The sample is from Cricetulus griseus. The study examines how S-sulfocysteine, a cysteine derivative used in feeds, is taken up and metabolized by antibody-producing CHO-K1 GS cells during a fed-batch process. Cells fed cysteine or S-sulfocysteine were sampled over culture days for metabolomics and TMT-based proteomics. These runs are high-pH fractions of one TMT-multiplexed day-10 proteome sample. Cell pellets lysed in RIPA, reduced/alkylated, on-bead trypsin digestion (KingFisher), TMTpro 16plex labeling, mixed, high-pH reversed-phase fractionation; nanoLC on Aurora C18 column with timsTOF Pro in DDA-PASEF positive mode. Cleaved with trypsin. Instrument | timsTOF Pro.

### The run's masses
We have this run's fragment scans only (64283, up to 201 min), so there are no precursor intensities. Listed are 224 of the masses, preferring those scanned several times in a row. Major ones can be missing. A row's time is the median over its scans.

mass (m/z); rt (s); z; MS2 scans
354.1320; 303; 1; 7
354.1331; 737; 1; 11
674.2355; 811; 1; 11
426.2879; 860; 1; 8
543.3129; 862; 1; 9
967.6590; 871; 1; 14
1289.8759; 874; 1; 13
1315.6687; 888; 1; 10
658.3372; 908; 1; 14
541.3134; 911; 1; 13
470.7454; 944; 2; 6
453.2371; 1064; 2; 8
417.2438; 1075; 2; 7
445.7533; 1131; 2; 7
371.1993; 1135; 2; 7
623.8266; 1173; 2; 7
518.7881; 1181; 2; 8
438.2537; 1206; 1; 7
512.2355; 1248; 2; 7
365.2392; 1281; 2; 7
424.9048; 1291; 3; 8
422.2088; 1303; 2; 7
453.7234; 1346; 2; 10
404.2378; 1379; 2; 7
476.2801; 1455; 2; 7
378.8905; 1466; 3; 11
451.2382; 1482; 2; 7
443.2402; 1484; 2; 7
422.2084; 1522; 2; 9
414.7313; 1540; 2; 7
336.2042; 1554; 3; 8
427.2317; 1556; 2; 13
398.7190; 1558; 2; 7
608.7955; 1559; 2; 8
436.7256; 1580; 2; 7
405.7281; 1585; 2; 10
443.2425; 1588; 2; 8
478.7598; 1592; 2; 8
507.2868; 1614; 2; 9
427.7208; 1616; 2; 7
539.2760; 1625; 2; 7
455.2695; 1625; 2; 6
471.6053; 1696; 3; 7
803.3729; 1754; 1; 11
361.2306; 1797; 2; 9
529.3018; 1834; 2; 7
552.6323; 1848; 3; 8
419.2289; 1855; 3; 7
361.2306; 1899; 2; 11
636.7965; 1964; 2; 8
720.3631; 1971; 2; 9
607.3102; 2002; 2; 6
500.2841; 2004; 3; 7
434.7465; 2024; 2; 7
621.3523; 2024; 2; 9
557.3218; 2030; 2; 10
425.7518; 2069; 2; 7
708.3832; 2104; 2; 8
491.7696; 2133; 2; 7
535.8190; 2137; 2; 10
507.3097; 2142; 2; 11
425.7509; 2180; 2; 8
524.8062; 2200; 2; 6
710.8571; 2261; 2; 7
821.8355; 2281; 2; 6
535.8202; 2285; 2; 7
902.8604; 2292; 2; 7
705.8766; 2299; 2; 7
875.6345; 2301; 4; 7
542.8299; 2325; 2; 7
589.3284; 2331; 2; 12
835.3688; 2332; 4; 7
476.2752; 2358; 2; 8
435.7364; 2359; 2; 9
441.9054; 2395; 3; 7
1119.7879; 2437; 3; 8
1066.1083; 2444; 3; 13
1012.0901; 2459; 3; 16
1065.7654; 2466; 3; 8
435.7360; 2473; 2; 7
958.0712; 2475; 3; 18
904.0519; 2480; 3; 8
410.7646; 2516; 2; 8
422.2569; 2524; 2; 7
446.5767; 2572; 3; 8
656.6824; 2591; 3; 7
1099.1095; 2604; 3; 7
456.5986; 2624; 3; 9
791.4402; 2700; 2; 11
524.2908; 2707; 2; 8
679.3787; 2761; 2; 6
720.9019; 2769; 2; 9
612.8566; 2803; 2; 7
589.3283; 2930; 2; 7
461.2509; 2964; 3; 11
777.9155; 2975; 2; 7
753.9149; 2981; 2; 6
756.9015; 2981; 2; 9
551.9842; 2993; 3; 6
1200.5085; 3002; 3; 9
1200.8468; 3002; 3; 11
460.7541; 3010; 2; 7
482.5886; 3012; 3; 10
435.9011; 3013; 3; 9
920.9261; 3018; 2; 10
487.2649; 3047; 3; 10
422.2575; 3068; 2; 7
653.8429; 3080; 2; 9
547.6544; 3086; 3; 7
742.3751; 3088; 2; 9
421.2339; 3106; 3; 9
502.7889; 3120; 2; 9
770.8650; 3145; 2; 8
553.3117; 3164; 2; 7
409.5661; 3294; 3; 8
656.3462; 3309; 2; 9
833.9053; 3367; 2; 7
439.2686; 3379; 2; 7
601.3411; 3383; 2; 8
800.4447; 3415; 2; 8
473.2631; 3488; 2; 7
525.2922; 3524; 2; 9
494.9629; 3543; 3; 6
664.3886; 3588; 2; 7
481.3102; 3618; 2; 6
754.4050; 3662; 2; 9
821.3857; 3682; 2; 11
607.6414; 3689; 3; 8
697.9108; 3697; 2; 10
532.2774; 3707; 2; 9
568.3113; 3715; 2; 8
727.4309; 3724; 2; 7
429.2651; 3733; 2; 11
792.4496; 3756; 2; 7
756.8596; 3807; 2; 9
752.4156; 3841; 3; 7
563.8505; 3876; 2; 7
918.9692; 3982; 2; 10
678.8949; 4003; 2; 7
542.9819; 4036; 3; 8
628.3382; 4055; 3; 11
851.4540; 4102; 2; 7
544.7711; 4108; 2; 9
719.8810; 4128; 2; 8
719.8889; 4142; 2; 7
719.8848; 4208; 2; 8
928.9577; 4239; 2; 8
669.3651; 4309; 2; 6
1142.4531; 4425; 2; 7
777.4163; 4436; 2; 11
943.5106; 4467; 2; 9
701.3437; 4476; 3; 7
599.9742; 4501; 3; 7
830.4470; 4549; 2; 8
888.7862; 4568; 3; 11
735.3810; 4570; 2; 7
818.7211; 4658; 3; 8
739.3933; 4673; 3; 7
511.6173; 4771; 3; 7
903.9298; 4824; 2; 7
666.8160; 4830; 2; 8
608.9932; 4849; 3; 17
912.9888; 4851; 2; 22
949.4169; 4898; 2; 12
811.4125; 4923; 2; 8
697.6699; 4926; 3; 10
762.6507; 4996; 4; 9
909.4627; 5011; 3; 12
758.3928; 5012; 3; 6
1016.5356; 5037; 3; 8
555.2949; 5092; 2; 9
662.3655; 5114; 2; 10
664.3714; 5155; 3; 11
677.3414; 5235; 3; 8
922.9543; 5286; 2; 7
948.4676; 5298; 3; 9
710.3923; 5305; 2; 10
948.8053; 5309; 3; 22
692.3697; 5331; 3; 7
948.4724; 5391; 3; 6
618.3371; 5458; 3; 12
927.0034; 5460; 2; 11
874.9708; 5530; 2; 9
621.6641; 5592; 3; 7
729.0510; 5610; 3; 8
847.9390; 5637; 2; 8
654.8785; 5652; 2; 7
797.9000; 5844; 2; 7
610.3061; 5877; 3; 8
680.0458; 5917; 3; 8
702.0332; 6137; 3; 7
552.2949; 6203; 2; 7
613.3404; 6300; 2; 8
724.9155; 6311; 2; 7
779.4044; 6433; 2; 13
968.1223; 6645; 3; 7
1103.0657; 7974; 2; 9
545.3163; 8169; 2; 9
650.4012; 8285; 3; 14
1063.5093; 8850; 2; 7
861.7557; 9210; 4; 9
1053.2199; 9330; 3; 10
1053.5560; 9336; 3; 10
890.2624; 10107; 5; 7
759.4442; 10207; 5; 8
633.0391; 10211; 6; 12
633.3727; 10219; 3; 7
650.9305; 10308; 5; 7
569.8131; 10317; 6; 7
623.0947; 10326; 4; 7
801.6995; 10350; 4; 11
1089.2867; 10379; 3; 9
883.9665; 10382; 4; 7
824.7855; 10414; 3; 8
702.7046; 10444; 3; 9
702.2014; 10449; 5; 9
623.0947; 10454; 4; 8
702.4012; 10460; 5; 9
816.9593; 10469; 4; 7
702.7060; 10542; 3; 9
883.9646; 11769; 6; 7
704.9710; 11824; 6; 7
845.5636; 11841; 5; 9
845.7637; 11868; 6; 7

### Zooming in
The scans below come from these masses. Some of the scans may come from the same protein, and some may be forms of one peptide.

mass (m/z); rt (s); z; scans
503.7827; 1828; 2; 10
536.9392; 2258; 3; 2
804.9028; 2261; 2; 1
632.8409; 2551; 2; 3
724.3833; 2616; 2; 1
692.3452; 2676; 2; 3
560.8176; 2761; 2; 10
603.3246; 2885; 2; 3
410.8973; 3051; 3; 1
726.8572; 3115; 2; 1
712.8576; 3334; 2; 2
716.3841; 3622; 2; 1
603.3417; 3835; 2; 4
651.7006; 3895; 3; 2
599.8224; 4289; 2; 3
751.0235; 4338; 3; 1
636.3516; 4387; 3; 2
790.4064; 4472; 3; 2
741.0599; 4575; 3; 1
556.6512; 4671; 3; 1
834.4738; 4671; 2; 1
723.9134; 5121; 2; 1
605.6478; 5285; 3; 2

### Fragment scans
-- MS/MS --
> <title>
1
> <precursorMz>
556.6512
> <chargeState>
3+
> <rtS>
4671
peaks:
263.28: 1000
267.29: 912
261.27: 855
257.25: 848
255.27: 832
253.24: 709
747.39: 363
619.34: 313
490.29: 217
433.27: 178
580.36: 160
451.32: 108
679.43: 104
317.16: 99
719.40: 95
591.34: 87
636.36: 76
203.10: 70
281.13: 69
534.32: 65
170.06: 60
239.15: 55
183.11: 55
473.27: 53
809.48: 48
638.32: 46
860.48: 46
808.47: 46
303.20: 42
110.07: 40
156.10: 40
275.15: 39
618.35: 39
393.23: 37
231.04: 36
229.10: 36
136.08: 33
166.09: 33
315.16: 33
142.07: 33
Match: (tmtpro)-QGEQLEVEK(tmtpro)
Confidence: very strong
Annotated peaks:
ion	m/z
b4	747.39
b3	619.34
b2	490.29
b1	433.27
y2	580.36
y1	451.32
y3	679.43
a4	719.40
a3	591.34
b2-NH3	473.27
y4 13C	809.48
b5	860.48
y4	808.47

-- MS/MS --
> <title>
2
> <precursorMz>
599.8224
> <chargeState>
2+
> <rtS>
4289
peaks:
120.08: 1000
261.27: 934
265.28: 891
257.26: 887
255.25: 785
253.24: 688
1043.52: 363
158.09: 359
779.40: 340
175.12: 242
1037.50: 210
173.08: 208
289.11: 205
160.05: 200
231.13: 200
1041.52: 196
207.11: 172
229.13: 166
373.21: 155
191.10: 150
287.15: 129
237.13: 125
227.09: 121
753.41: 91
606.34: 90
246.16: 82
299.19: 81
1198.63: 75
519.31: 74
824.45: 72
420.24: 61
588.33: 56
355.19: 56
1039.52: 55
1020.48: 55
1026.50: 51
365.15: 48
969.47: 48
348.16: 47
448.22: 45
Match: (tmtpro)-DVSFAEAR
Confidence: very strong
Annotated peaks:
ion	m/z
imm(F)	120.08
y1-NH3	158.09
y7	779.40
y1	175.12
y2-NH3	229.13
b4	753.41
b3	606.34
y2	246.16
precursor	1198.63
b2	519.31
b5	824.45
b1	420.24
b3-H2O	588.33
int. FAE	348.16

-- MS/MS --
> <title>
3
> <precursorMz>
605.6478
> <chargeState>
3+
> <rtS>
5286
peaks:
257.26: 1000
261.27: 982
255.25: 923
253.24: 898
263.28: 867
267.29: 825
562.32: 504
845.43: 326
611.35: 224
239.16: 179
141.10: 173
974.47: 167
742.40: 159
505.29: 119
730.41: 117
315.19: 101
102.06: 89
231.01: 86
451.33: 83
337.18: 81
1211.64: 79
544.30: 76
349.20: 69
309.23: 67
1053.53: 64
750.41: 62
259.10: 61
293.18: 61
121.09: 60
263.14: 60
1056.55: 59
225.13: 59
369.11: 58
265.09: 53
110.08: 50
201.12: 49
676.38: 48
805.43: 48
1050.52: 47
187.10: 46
Match: (tmtpro)-AEGPADEVMC(cam)K(tmtpro)
Confidence: very strong
Annotated peaks:
ion	m/z
b3	562.32
b6	845.43
y2	611.35
b7	974.47
y3	742.40
b2	505.29
b5	730.41
imm(E)	102.06
b3-H2O	544.30

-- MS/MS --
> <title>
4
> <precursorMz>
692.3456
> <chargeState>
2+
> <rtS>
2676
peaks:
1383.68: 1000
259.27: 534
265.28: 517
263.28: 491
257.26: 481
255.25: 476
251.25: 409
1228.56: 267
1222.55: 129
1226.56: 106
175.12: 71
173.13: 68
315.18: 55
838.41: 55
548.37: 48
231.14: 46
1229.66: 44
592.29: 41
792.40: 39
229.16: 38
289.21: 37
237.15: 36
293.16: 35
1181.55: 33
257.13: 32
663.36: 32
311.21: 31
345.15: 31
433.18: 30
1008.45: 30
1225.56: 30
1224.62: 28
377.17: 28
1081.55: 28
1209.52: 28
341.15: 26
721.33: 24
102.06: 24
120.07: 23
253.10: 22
Match: (tmtpro)-AASEEC(cam)GSLR
Confidence: strong
Annotated peaks:
ion	m/z
precursor	1383.68
y1	175.12
y5	592.29
b5	792.40
b4	663.36
y9	1008.45
y6	721.33

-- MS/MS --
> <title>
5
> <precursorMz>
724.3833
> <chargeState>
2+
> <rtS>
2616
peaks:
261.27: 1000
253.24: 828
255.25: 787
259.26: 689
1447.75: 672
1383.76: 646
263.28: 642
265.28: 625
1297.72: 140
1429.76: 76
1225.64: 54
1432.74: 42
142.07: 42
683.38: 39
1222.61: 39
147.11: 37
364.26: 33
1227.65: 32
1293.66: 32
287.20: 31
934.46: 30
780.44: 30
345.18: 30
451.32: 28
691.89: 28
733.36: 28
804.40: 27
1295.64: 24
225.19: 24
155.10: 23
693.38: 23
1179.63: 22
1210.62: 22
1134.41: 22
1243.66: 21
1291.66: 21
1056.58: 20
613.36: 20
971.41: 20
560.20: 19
Match: (tmtpro)-SM(ox)EEAEK(tmtpro)
Confidence: strong
Annotated peaks:
ion	m/z
precursor	1447.75
y4	780.44
y1	451.32
b5-CH4SO	804.40

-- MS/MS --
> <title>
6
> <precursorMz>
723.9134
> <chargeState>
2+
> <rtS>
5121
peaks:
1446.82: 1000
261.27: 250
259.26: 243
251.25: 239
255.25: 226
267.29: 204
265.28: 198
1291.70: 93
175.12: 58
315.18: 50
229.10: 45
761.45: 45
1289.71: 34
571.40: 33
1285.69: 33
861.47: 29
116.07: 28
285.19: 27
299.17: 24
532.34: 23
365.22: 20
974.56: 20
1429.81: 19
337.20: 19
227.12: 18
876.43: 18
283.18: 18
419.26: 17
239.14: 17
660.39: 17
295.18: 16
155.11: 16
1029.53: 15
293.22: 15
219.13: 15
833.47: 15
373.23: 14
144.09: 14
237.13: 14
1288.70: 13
Match: (tmtpro)-LANEEIAQVR
Confidence: strong
Annotated peaks:
ion	m/z
precursor	1446.82
y1	175.12
b5	861.47
b6	974.56
y9	1029.53
a5	833.47

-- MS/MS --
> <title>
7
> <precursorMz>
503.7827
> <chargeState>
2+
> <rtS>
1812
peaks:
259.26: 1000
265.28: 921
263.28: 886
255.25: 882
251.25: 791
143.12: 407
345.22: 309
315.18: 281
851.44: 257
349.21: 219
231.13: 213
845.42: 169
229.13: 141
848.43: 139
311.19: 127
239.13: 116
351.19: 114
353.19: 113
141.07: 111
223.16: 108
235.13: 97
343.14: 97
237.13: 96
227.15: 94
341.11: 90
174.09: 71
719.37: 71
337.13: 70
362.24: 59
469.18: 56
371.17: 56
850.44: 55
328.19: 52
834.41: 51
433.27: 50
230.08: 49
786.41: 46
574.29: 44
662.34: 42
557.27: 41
Match: (tmtpro)-GANDGIR
Confidence: strong
Annotated peaks:
ion	m/z
y3	345.22
b5	719.37
b1	362.24
b2	433.27
y5	574.29
b4	662.34
y5-NH3	557.27

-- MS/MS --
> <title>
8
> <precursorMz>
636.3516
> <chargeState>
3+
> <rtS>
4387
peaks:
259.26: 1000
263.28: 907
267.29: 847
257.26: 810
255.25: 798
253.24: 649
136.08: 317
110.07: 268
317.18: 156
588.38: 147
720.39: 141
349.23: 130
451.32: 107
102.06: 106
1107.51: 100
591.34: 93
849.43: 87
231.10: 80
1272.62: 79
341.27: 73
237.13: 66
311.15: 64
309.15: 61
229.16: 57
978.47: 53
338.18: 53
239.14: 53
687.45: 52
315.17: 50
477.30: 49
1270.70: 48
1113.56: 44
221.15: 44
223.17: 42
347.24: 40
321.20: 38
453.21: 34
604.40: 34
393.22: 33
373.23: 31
Match: (tmtpro)-TANEEEEIVHK(tmtpro)
Confidence: strong
Annotated peaks:
ion	m/z
imm(H)	110.07
y2	588.38
b4	720.39
y1	451.32
b7	1107.51
b3	591.34
b5	849.43
b6	978.47
y3	687.45
b2	477.30

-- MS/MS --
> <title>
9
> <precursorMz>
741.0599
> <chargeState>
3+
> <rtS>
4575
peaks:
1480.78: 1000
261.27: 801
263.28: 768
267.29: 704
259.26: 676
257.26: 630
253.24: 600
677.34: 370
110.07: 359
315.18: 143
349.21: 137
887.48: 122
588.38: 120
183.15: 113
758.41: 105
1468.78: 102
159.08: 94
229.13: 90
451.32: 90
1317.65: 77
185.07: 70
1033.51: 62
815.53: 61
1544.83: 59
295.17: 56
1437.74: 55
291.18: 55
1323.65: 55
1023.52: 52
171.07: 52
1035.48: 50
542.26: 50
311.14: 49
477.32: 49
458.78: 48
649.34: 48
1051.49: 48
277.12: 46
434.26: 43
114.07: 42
Match: (tmtpro)-EGGEPITDDSTNLHK(tmtpro)
Confidence: strong
Annotated peaks:
ion	m/z
b4	677.34
imm(H)	110.07
b6	887.48
y2	588.38
y1	451.32
y9-NH3	1317.65
y11	1544.83
y5^2	458.78
b1	434.26

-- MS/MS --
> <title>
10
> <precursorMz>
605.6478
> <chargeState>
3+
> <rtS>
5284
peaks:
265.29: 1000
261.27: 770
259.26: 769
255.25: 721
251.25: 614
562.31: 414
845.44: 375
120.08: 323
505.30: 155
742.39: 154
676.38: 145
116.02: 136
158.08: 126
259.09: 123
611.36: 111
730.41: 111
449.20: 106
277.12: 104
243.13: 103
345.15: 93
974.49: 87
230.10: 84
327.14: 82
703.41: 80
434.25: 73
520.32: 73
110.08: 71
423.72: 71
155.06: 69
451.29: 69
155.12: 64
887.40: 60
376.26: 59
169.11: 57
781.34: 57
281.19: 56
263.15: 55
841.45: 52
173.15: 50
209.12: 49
The same precursor as scan 3 and at about the same time. Shared peaks include that scan's b2, b3, b5, b6, b7, y2 and y3.
Match: (tmtpro)-AEGPADEVMC(cam)K(tmtpro)
Confidence: very strong
Annotated peaks:
ion	m/z
b3	562.31
b6	845.44
b2	505.30
y3	742.39
y2	611.36
b5	730.41
b7	974.49
b1	376.26
y4	841.45

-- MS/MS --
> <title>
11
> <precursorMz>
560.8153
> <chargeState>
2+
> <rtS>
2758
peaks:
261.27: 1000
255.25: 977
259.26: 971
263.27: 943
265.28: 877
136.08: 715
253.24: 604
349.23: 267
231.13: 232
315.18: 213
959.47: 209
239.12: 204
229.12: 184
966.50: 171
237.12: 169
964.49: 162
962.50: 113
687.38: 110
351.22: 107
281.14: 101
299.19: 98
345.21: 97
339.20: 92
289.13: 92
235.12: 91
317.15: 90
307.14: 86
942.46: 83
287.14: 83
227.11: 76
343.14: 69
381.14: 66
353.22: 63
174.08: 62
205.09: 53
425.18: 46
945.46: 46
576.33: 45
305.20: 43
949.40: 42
Match: (tmtpro)-EAALQER
Confidence: strong
Annotated peaks:
ion	m/z
y6	687.38
y2-NH3	287.14
b3	576.33

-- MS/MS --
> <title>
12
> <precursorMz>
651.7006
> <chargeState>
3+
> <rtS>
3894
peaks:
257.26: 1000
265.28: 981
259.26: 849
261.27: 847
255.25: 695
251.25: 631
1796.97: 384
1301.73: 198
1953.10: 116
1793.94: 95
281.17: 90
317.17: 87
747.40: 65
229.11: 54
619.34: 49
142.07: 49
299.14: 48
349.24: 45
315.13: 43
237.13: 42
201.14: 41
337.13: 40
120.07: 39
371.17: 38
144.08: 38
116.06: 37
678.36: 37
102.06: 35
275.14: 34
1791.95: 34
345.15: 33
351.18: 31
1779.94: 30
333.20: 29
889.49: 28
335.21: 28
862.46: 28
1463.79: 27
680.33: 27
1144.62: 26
Match: (tmtpro)-QGEQLEVEK(tmtpro)ER
Confidence: strong
Annotated peaks:
ion	m/z
precursor	1953.10
b4	747.40
b3	619.34
y9	1463.79

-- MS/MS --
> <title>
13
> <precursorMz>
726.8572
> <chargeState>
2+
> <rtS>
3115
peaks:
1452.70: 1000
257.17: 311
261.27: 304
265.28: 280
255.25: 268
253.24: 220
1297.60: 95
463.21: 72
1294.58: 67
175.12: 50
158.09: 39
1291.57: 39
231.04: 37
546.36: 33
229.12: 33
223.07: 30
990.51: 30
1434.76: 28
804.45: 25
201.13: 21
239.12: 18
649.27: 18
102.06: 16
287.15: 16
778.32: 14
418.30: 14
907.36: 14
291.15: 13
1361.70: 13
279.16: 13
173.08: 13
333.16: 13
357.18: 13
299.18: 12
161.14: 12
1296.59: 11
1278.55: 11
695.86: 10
Match: (tmtpro)-LQEEADQC(cam)R
Confidence: strong
Annotated peaks:
ion	m/z
precursor	1452.70
y3	463.21
y1	175.12
y1-NH3	158.09
b2	546.36
b6	990.51
b4	804.45
y5	649.27
y6	778.32
b1	418.30
y7	907.36

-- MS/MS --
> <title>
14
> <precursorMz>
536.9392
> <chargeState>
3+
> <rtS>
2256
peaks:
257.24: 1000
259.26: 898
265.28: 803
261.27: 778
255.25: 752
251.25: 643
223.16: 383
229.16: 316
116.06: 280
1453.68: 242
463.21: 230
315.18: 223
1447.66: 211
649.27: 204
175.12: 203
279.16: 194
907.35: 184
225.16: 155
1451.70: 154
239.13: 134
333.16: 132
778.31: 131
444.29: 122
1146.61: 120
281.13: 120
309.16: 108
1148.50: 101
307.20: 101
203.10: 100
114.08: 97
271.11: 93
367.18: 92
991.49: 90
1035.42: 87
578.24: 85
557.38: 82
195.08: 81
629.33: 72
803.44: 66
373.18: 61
Compared with scan 13, this peptide measures about 156.10 Da heavier. Recurring here: that scan's y1, y3, y5, y6 and y7. Moved by the same mass: scan 13's b6 to 1146.61 (b7 here).
Match: (tmtpro)-RLQEEADQC(cam)R
Confidence: very strong
Annotated peaks:
ion	m/z
y3	463.21
y5	649.27
y1	175.12
y7	907.35
y6	778.31
b7	1146.61
y9	1148.50
y4	578.24
b2-NH3	557.38

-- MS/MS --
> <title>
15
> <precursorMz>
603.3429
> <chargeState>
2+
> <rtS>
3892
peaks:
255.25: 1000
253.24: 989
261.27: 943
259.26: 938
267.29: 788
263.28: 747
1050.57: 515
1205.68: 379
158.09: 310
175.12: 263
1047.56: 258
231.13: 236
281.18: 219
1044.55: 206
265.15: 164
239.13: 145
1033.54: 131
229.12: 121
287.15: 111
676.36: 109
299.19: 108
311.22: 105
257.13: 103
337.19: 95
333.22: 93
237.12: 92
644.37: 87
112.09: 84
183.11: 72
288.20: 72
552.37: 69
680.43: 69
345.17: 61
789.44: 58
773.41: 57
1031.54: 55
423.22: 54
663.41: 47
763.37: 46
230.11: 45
Match: (tmtpro)-QENLELR
Confidence: strong
Annotated peaks:
ion	m/z
precursor	1205.68
y1-NH3	158.09
y1	175.12
b3	676.36
y5	644.37
imm(R-NH3)	112.09
y2	288.20
b4	789.44
y6	773.41

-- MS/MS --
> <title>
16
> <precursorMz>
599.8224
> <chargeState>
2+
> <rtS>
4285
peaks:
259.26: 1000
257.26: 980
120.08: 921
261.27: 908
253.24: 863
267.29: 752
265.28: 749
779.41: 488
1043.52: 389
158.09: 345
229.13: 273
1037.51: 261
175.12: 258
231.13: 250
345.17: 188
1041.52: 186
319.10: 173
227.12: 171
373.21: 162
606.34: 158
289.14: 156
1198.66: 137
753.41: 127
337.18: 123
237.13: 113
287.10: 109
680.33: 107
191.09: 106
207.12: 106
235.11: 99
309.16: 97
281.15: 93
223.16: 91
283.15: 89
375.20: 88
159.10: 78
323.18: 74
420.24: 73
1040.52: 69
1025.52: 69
Same precursor as scan 2 and at about the same time. Recurring here: that scan's b1, b3, b4, y1 and y7.
Match: (tmtpro)-DVSFAEAR
Confidence: very strong
Annotated peaks:
ion	m/z
imm(F)	120.08
y7	779.41
y2-NH3	229.13
y1	175.12
b3	606.34
b4	753.41
y6	680.33
y3	375.20
b1	420.24

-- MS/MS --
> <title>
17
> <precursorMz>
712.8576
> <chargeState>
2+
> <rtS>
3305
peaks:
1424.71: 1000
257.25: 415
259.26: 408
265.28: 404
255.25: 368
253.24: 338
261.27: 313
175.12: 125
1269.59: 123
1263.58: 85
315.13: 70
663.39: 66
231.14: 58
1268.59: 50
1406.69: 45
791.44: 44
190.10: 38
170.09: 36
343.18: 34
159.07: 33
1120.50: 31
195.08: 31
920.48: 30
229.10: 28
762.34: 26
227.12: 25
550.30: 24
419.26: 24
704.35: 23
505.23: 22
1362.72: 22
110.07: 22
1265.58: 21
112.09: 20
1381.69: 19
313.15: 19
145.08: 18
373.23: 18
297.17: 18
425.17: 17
Match: (tmtpro)-NMIQETNDR
Confidence: strong
Annotated peaks:
ion	m/z
precursor	1424.71
y1	175.12
b3	663.39
b4	791.44
b5	920.48
y6	762.34
b2	550.30
b1	419.26
precursor-NH3^2	704.35
y4	505.23

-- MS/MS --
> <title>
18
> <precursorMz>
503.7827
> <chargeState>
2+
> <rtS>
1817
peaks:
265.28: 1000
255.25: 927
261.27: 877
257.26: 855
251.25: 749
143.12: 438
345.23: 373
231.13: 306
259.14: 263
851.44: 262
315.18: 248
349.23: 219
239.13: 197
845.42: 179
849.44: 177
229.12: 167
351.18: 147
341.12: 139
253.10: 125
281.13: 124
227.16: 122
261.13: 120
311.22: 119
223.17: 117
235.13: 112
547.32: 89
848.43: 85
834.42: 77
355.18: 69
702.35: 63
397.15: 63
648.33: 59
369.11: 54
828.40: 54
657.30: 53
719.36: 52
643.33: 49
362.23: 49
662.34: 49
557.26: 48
Same precursor as scan 7 and at about the same time. Recurring here: scan 7's b1, b4, b5 and y3.
Match: (tmtpro)-GANDGIR
Confidence: strong
Annotated peaks:
ion	m/z
y3	345.23
b3	547.32
b5-NH3	702.35
b5	719.36
b1	362.23
b4	662.34
y5-NH3	557.26

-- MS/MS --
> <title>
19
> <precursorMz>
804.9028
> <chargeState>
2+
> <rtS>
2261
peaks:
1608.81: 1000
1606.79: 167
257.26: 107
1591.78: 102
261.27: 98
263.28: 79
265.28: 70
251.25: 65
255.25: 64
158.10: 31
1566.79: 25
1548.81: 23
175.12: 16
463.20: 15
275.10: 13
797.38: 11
Match: (tmtpro)-RLQEEADQC(cam)R
Confidence: weak
Annotated peaks:
ion	m/z
precursor	1608.81
y1	175.12
y3	463.20

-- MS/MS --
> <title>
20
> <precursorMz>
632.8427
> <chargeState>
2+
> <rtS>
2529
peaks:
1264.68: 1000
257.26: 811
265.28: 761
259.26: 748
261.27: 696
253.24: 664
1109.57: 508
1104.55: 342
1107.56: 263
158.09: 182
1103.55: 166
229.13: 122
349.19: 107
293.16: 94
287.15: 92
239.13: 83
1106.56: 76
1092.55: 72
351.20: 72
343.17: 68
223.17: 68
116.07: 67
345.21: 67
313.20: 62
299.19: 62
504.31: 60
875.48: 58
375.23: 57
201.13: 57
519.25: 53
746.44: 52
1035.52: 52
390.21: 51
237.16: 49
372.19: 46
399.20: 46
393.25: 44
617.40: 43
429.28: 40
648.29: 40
Match: (tmtpro)-AQLEEQSR
Confidence: strong
Annotated peaks:
ion	m/z
precursor	1264.68
y1-NH3	158.09
b2	504.31
b5	875.48
y4	519.25
b4	746.44
y3	390.21
y6-H2O^2	372.19
b3	617.40
y5	648.29

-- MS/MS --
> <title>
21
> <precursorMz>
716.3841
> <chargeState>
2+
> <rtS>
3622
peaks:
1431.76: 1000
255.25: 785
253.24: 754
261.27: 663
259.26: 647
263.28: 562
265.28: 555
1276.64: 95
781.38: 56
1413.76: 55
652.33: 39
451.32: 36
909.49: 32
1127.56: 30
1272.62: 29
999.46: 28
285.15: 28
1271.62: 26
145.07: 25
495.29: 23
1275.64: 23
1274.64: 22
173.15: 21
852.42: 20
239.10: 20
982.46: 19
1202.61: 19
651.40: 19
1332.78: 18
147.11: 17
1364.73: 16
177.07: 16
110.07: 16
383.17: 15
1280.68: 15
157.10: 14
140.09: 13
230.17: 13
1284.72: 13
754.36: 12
Match: (tmtpro)-SMEEAEK(tmtpro)
Confidence: strong
Annotated peaks:
ion	m/z
b4	781.38
b3	652.33
y1	451.32
y5	909.49
a2	495.29
b5	852.42
y3	651.40

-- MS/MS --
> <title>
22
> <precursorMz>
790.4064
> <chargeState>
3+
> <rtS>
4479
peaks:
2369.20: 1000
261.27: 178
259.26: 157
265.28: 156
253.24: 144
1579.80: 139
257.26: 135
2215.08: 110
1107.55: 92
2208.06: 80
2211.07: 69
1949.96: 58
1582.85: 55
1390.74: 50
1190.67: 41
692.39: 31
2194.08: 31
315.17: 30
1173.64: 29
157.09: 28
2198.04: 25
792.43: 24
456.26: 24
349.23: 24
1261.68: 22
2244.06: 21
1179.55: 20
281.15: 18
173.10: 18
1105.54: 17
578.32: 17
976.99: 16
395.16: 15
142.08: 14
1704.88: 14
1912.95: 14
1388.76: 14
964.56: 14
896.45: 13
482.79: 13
Match: (tmtpro)-DASSAQDEAPEALAPRPPSR
Confidence: strong
Annotated peaks:
ion	m/z
precursor	2369.20
y19	1949.96
y13	1390.74
y11	1190.67
y6-NH3	692.39
y11-NH3	1173.64
y4	456.26
y12	1261.68
b9	1179.55
b3	578.32
y16	1704.88
y9	964.56
y17^2	896.45
y9^2	482.79

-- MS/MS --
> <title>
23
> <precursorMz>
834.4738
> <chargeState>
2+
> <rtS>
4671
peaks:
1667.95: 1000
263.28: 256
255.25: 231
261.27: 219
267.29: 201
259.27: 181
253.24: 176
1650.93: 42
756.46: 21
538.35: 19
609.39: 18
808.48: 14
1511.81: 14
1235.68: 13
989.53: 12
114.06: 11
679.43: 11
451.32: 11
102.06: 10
Same neutral mass as scan 1, in a different charge state and at about the same time. Shared peaks include scan 1's y1, y3 and y4.
Match: (tmtpro)-QGEQLEVEK(tmtpro)
Confidence: strong
Annotated peaks:
ion	m/z
precursor	1667.95
y4	808.48
y8	1235.68
b6	989.53
y3	679.43
y1	451.32

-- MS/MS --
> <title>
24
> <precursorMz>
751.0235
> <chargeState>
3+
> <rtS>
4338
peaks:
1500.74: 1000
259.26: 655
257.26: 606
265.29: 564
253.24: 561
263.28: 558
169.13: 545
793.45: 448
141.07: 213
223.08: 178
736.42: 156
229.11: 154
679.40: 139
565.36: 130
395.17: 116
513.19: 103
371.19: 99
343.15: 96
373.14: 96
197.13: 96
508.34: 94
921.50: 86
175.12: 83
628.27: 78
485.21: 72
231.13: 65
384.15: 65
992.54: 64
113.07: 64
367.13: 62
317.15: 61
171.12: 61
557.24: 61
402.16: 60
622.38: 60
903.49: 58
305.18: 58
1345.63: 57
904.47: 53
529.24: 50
Match: (ac)-SGGGTETPVAC(cam)EAAQGGGGGGK(tmtpro)
Confidence: strong
Annotated peaks:
ion	m/z
y7	793.45
y6	736.42
y5	679.40
y3	565.36
b6-H2O	513.19
y2	508.34
y8	921.50
b5-H2O	384.15
y9	992.54
b5	402.16
y4	622.38
y8-NH3	904.47

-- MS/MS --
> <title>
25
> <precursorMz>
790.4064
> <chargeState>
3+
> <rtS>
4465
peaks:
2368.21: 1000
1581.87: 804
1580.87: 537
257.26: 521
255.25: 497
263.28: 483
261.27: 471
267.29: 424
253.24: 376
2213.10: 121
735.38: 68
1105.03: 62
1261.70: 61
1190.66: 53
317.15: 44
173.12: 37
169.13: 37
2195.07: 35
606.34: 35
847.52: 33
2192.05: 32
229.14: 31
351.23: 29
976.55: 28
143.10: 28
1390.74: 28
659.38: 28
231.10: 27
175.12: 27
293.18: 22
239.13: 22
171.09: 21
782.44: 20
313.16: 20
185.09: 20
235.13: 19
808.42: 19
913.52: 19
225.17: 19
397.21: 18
Same precursor as scan 22 and at about the same time. Recurring here: that scan's y11, y12 and y13.
Match: (tmtpro)-DASSAQDEAPEALAPRPPSR
Confidence: weak
Annotated peaks:
ion	m/z
y12	1261.70
y11	1190.66
b19	2195.07
y13	1390.74
y1	175.12
y15-H2O^2	808.42

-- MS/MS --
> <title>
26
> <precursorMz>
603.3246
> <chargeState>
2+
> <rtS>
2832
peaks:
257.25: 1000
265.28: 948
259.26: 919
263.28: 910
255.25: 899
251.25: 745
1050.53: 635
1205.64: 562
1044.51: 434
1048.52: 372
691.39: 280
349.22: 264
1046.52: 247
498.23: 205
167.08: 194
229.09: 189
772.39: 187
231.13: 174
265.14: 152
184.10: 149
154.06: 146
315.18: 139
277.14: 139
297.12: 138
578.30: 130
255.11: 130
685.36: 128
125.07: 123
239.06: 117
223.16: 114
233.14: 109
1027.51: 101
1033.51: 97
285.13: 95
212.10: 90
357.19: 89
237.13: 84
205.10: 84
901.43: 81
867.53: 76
Match: (tmtpro)-ESGLPNER
Confidence: strong
Annotated peaks:
ion	m/z
precursor	1205.64
b4	691.39
y4-NH3	498.23
y7	772.39
b3	578.30
y6	685.36

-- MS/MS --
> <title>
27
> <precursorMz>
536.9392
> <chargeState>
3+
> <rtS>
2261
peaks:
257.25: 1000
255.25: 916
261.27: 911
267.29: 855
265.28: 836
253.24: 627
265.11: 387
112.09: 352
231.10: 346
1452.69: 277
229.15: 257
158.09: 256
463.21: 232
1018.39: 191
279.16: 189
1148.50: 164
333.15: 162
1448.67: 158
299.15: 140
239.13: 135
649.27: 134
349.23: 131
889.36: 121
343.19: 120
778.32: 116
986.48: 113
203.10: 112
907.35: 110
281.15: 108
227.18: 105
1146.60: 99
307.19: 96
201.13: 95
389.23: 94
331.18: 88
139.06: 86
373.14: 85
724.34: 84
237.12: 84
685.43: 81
The same precursor as scan 14 and at about the same time. The peaks in common include that scan's b7, y3, y5, y6, y7 and y9.
Match: (tmtpro)-RLQEEADQC(cam)R
Confidence: strong
Annotated peaks:
ion	m/z
imm(R-NH3)	112.09
y1-NH3	158.09
y3	463.21
y8-NH3	1018.39
y9	1148.50
y5	649.27
y7-H2O	889.36
y6	778.32
y7	907.35
b7	1146.60
b3-NH3	685.43

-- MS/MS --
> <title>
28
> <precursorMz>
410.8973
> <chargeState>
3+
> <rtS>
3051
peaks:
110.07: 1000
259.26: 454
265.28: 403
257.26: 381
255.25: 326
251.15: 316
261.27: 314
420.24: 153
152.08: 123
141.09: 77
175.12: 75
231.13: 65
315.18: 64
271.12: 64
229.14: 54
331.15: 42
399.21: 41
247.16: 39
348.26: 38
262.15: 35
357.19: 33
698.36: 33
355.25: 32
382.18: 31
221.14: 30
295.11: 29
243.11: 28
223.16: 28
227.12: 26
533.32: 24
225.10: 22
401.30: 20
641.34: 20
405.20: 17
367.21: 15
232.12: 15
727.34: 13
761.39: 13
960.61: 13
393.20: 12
Match: (tmtpro)-DLGEIHSR
Confidence: very strong
Annotated peaks:
ion	m/z
imm(H)	110.07
b1	420.24
y1	175.12
y3	399.21
y2	262.15
y6	698.36
y3-NH3	382.18
b2	533.32
y5	641.34

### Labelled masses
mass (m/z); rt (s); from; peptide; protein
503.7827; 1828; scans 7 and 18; (tmtpro)-GANDGIR; FYVE and coiled-coil domain-containing protein 1 (G3HWT7)
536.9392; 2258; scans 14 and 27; (tmtpro)-RLQEEADQC(cam)R; FYVE and coiled-coil domain-containing protein 1 (G3HWT7)
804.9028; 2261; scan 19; (tmtpro)-RLQEEADQC(cam)R (uncertain); FYVE and coiled-coil domain-containing protein 1 (G3HWT7), if the peptide is right
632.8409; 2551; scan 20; (tmtpro)-AQLEEQSR; FYVE and coiled-coil domain-containing protein 1 (G3HWT7)
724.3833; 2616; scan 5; (tmtpro)-SM(ox)EEAEK(tmtpro); Tacc3
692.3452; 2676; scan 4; (tmtpro)-AASEEC(cam)GSLR; FYVE and coiled-coil domain-containing protein 1 (G3HWT7)
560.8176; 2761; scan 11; (tmtpro)-EAALQER; FYVE and coiled-coil domain-containing protein 1 (G3HWT7)
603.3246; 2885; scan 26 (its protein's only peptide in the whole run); (tmtpro)-ESGLPNER; alpha-1,2-Mannosidase (A0A9J7G7W7) (rests on one peptide)
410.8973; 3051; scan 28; (tmtpro)-DLGEIHSR; Bloc1s5
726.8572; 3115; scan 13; (tmtpro)-LQEEADQC(cam)R; FYVE and coiled-coil domain-containing protein 1 (G3HWT7)
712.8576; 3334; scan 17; (tmtpro)-NMIQETNDR; Bloc1s5
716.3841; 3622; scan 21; (tmtpro)-SMEEAEK(tmtpro); Tacc3
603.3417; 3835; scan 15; (tmtpro)-QENLELR; Tacc3
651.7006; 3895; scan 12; (tmtpro)-QGEQLEVEK(tmtpro)ER; FYVE and coiled-coil domain-containing protein 1 (G3HWT7)
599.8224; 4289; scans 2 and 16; (tmtpro)-DVSFAEAR; Tbcd
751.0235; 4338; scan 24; (ac)-SGGGTETPVAC(cam)EAAQGGGGGGK(tmtpro); Bloc1s5
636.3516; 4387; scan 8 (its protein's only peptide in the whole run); (tmtpro)-TANEEEEIVHK(tmtpro); Protein-lysine N-trimethyltransferase SMYD5 (G3HYB5) (rests on one peptide)
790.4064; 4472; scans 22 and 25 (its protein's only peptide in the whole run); (tmtpro)-DASSAQDEAPEALAPRPPSR; Malonyl-CoA-acyl carrier protein transacylase, mitochondrial (G3HXT8) (rests on one peptide)
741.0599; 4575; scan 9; (tmtpro)-EGGEPITDDSTNLHK(tmtpro); FYVE and coiled-coil domain-containing protein 1 (G3HWT7)
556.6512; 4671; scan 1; (tmtpro)-QGEQLEVEK(tmtpro); FYVE and coiled-coil domain-containing protein 1 (G3HWT7)
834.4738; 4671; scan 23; (tmtpro)-QGEQLEVEK(tmtpro); FYVE and coiled-coil domain-containing protein 1 (G3HWT7)
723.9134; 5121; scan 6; (tmtpro)-LANEEIAQVR; Tacc3
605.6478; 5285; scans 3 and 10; (tmtpro)-AEGPADEVMC(cam)K(tmtpro); Tbcd

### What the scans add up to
- Scans 1, 4, 7, 9, 11, 12, 13, 14, 18, 20, 23 and 27: 9 peptides of FYVE and coiled-coil domain-containing protein 1 (I79_015451, G3HWT7). These scans cover residues 68-82, 121-127, 307-317, 726-735, 948-954 and 1030-1047 of its 1488 residues. Scan 19 may belong here too.
- Scans 2, 3, 10 and 16: 2 peptides of Tubulin-specific chaperone D (Tbcd, A0A9J7GD53). These scans cover residues 819-826 and 844-854 of its 1205 residues.
- Scans 5, 6, 15 and 21: 3 peptides of Transforming acidic coiled-coil-containing protein 3 isoform X2 (Tacc3, A0A9J7EZ69). These scans cover residues 495-501, 528-534 and 619-628 of its 680 residues.
- Scans 17, 24 and 28: 3 peptides of Biogenesis of lysosome-related organelles complex 1 subunit 5 (Bloc1s5, G3HD99). These scans cover residues 2-23, 40-47 and 83-91 of its 189 residues.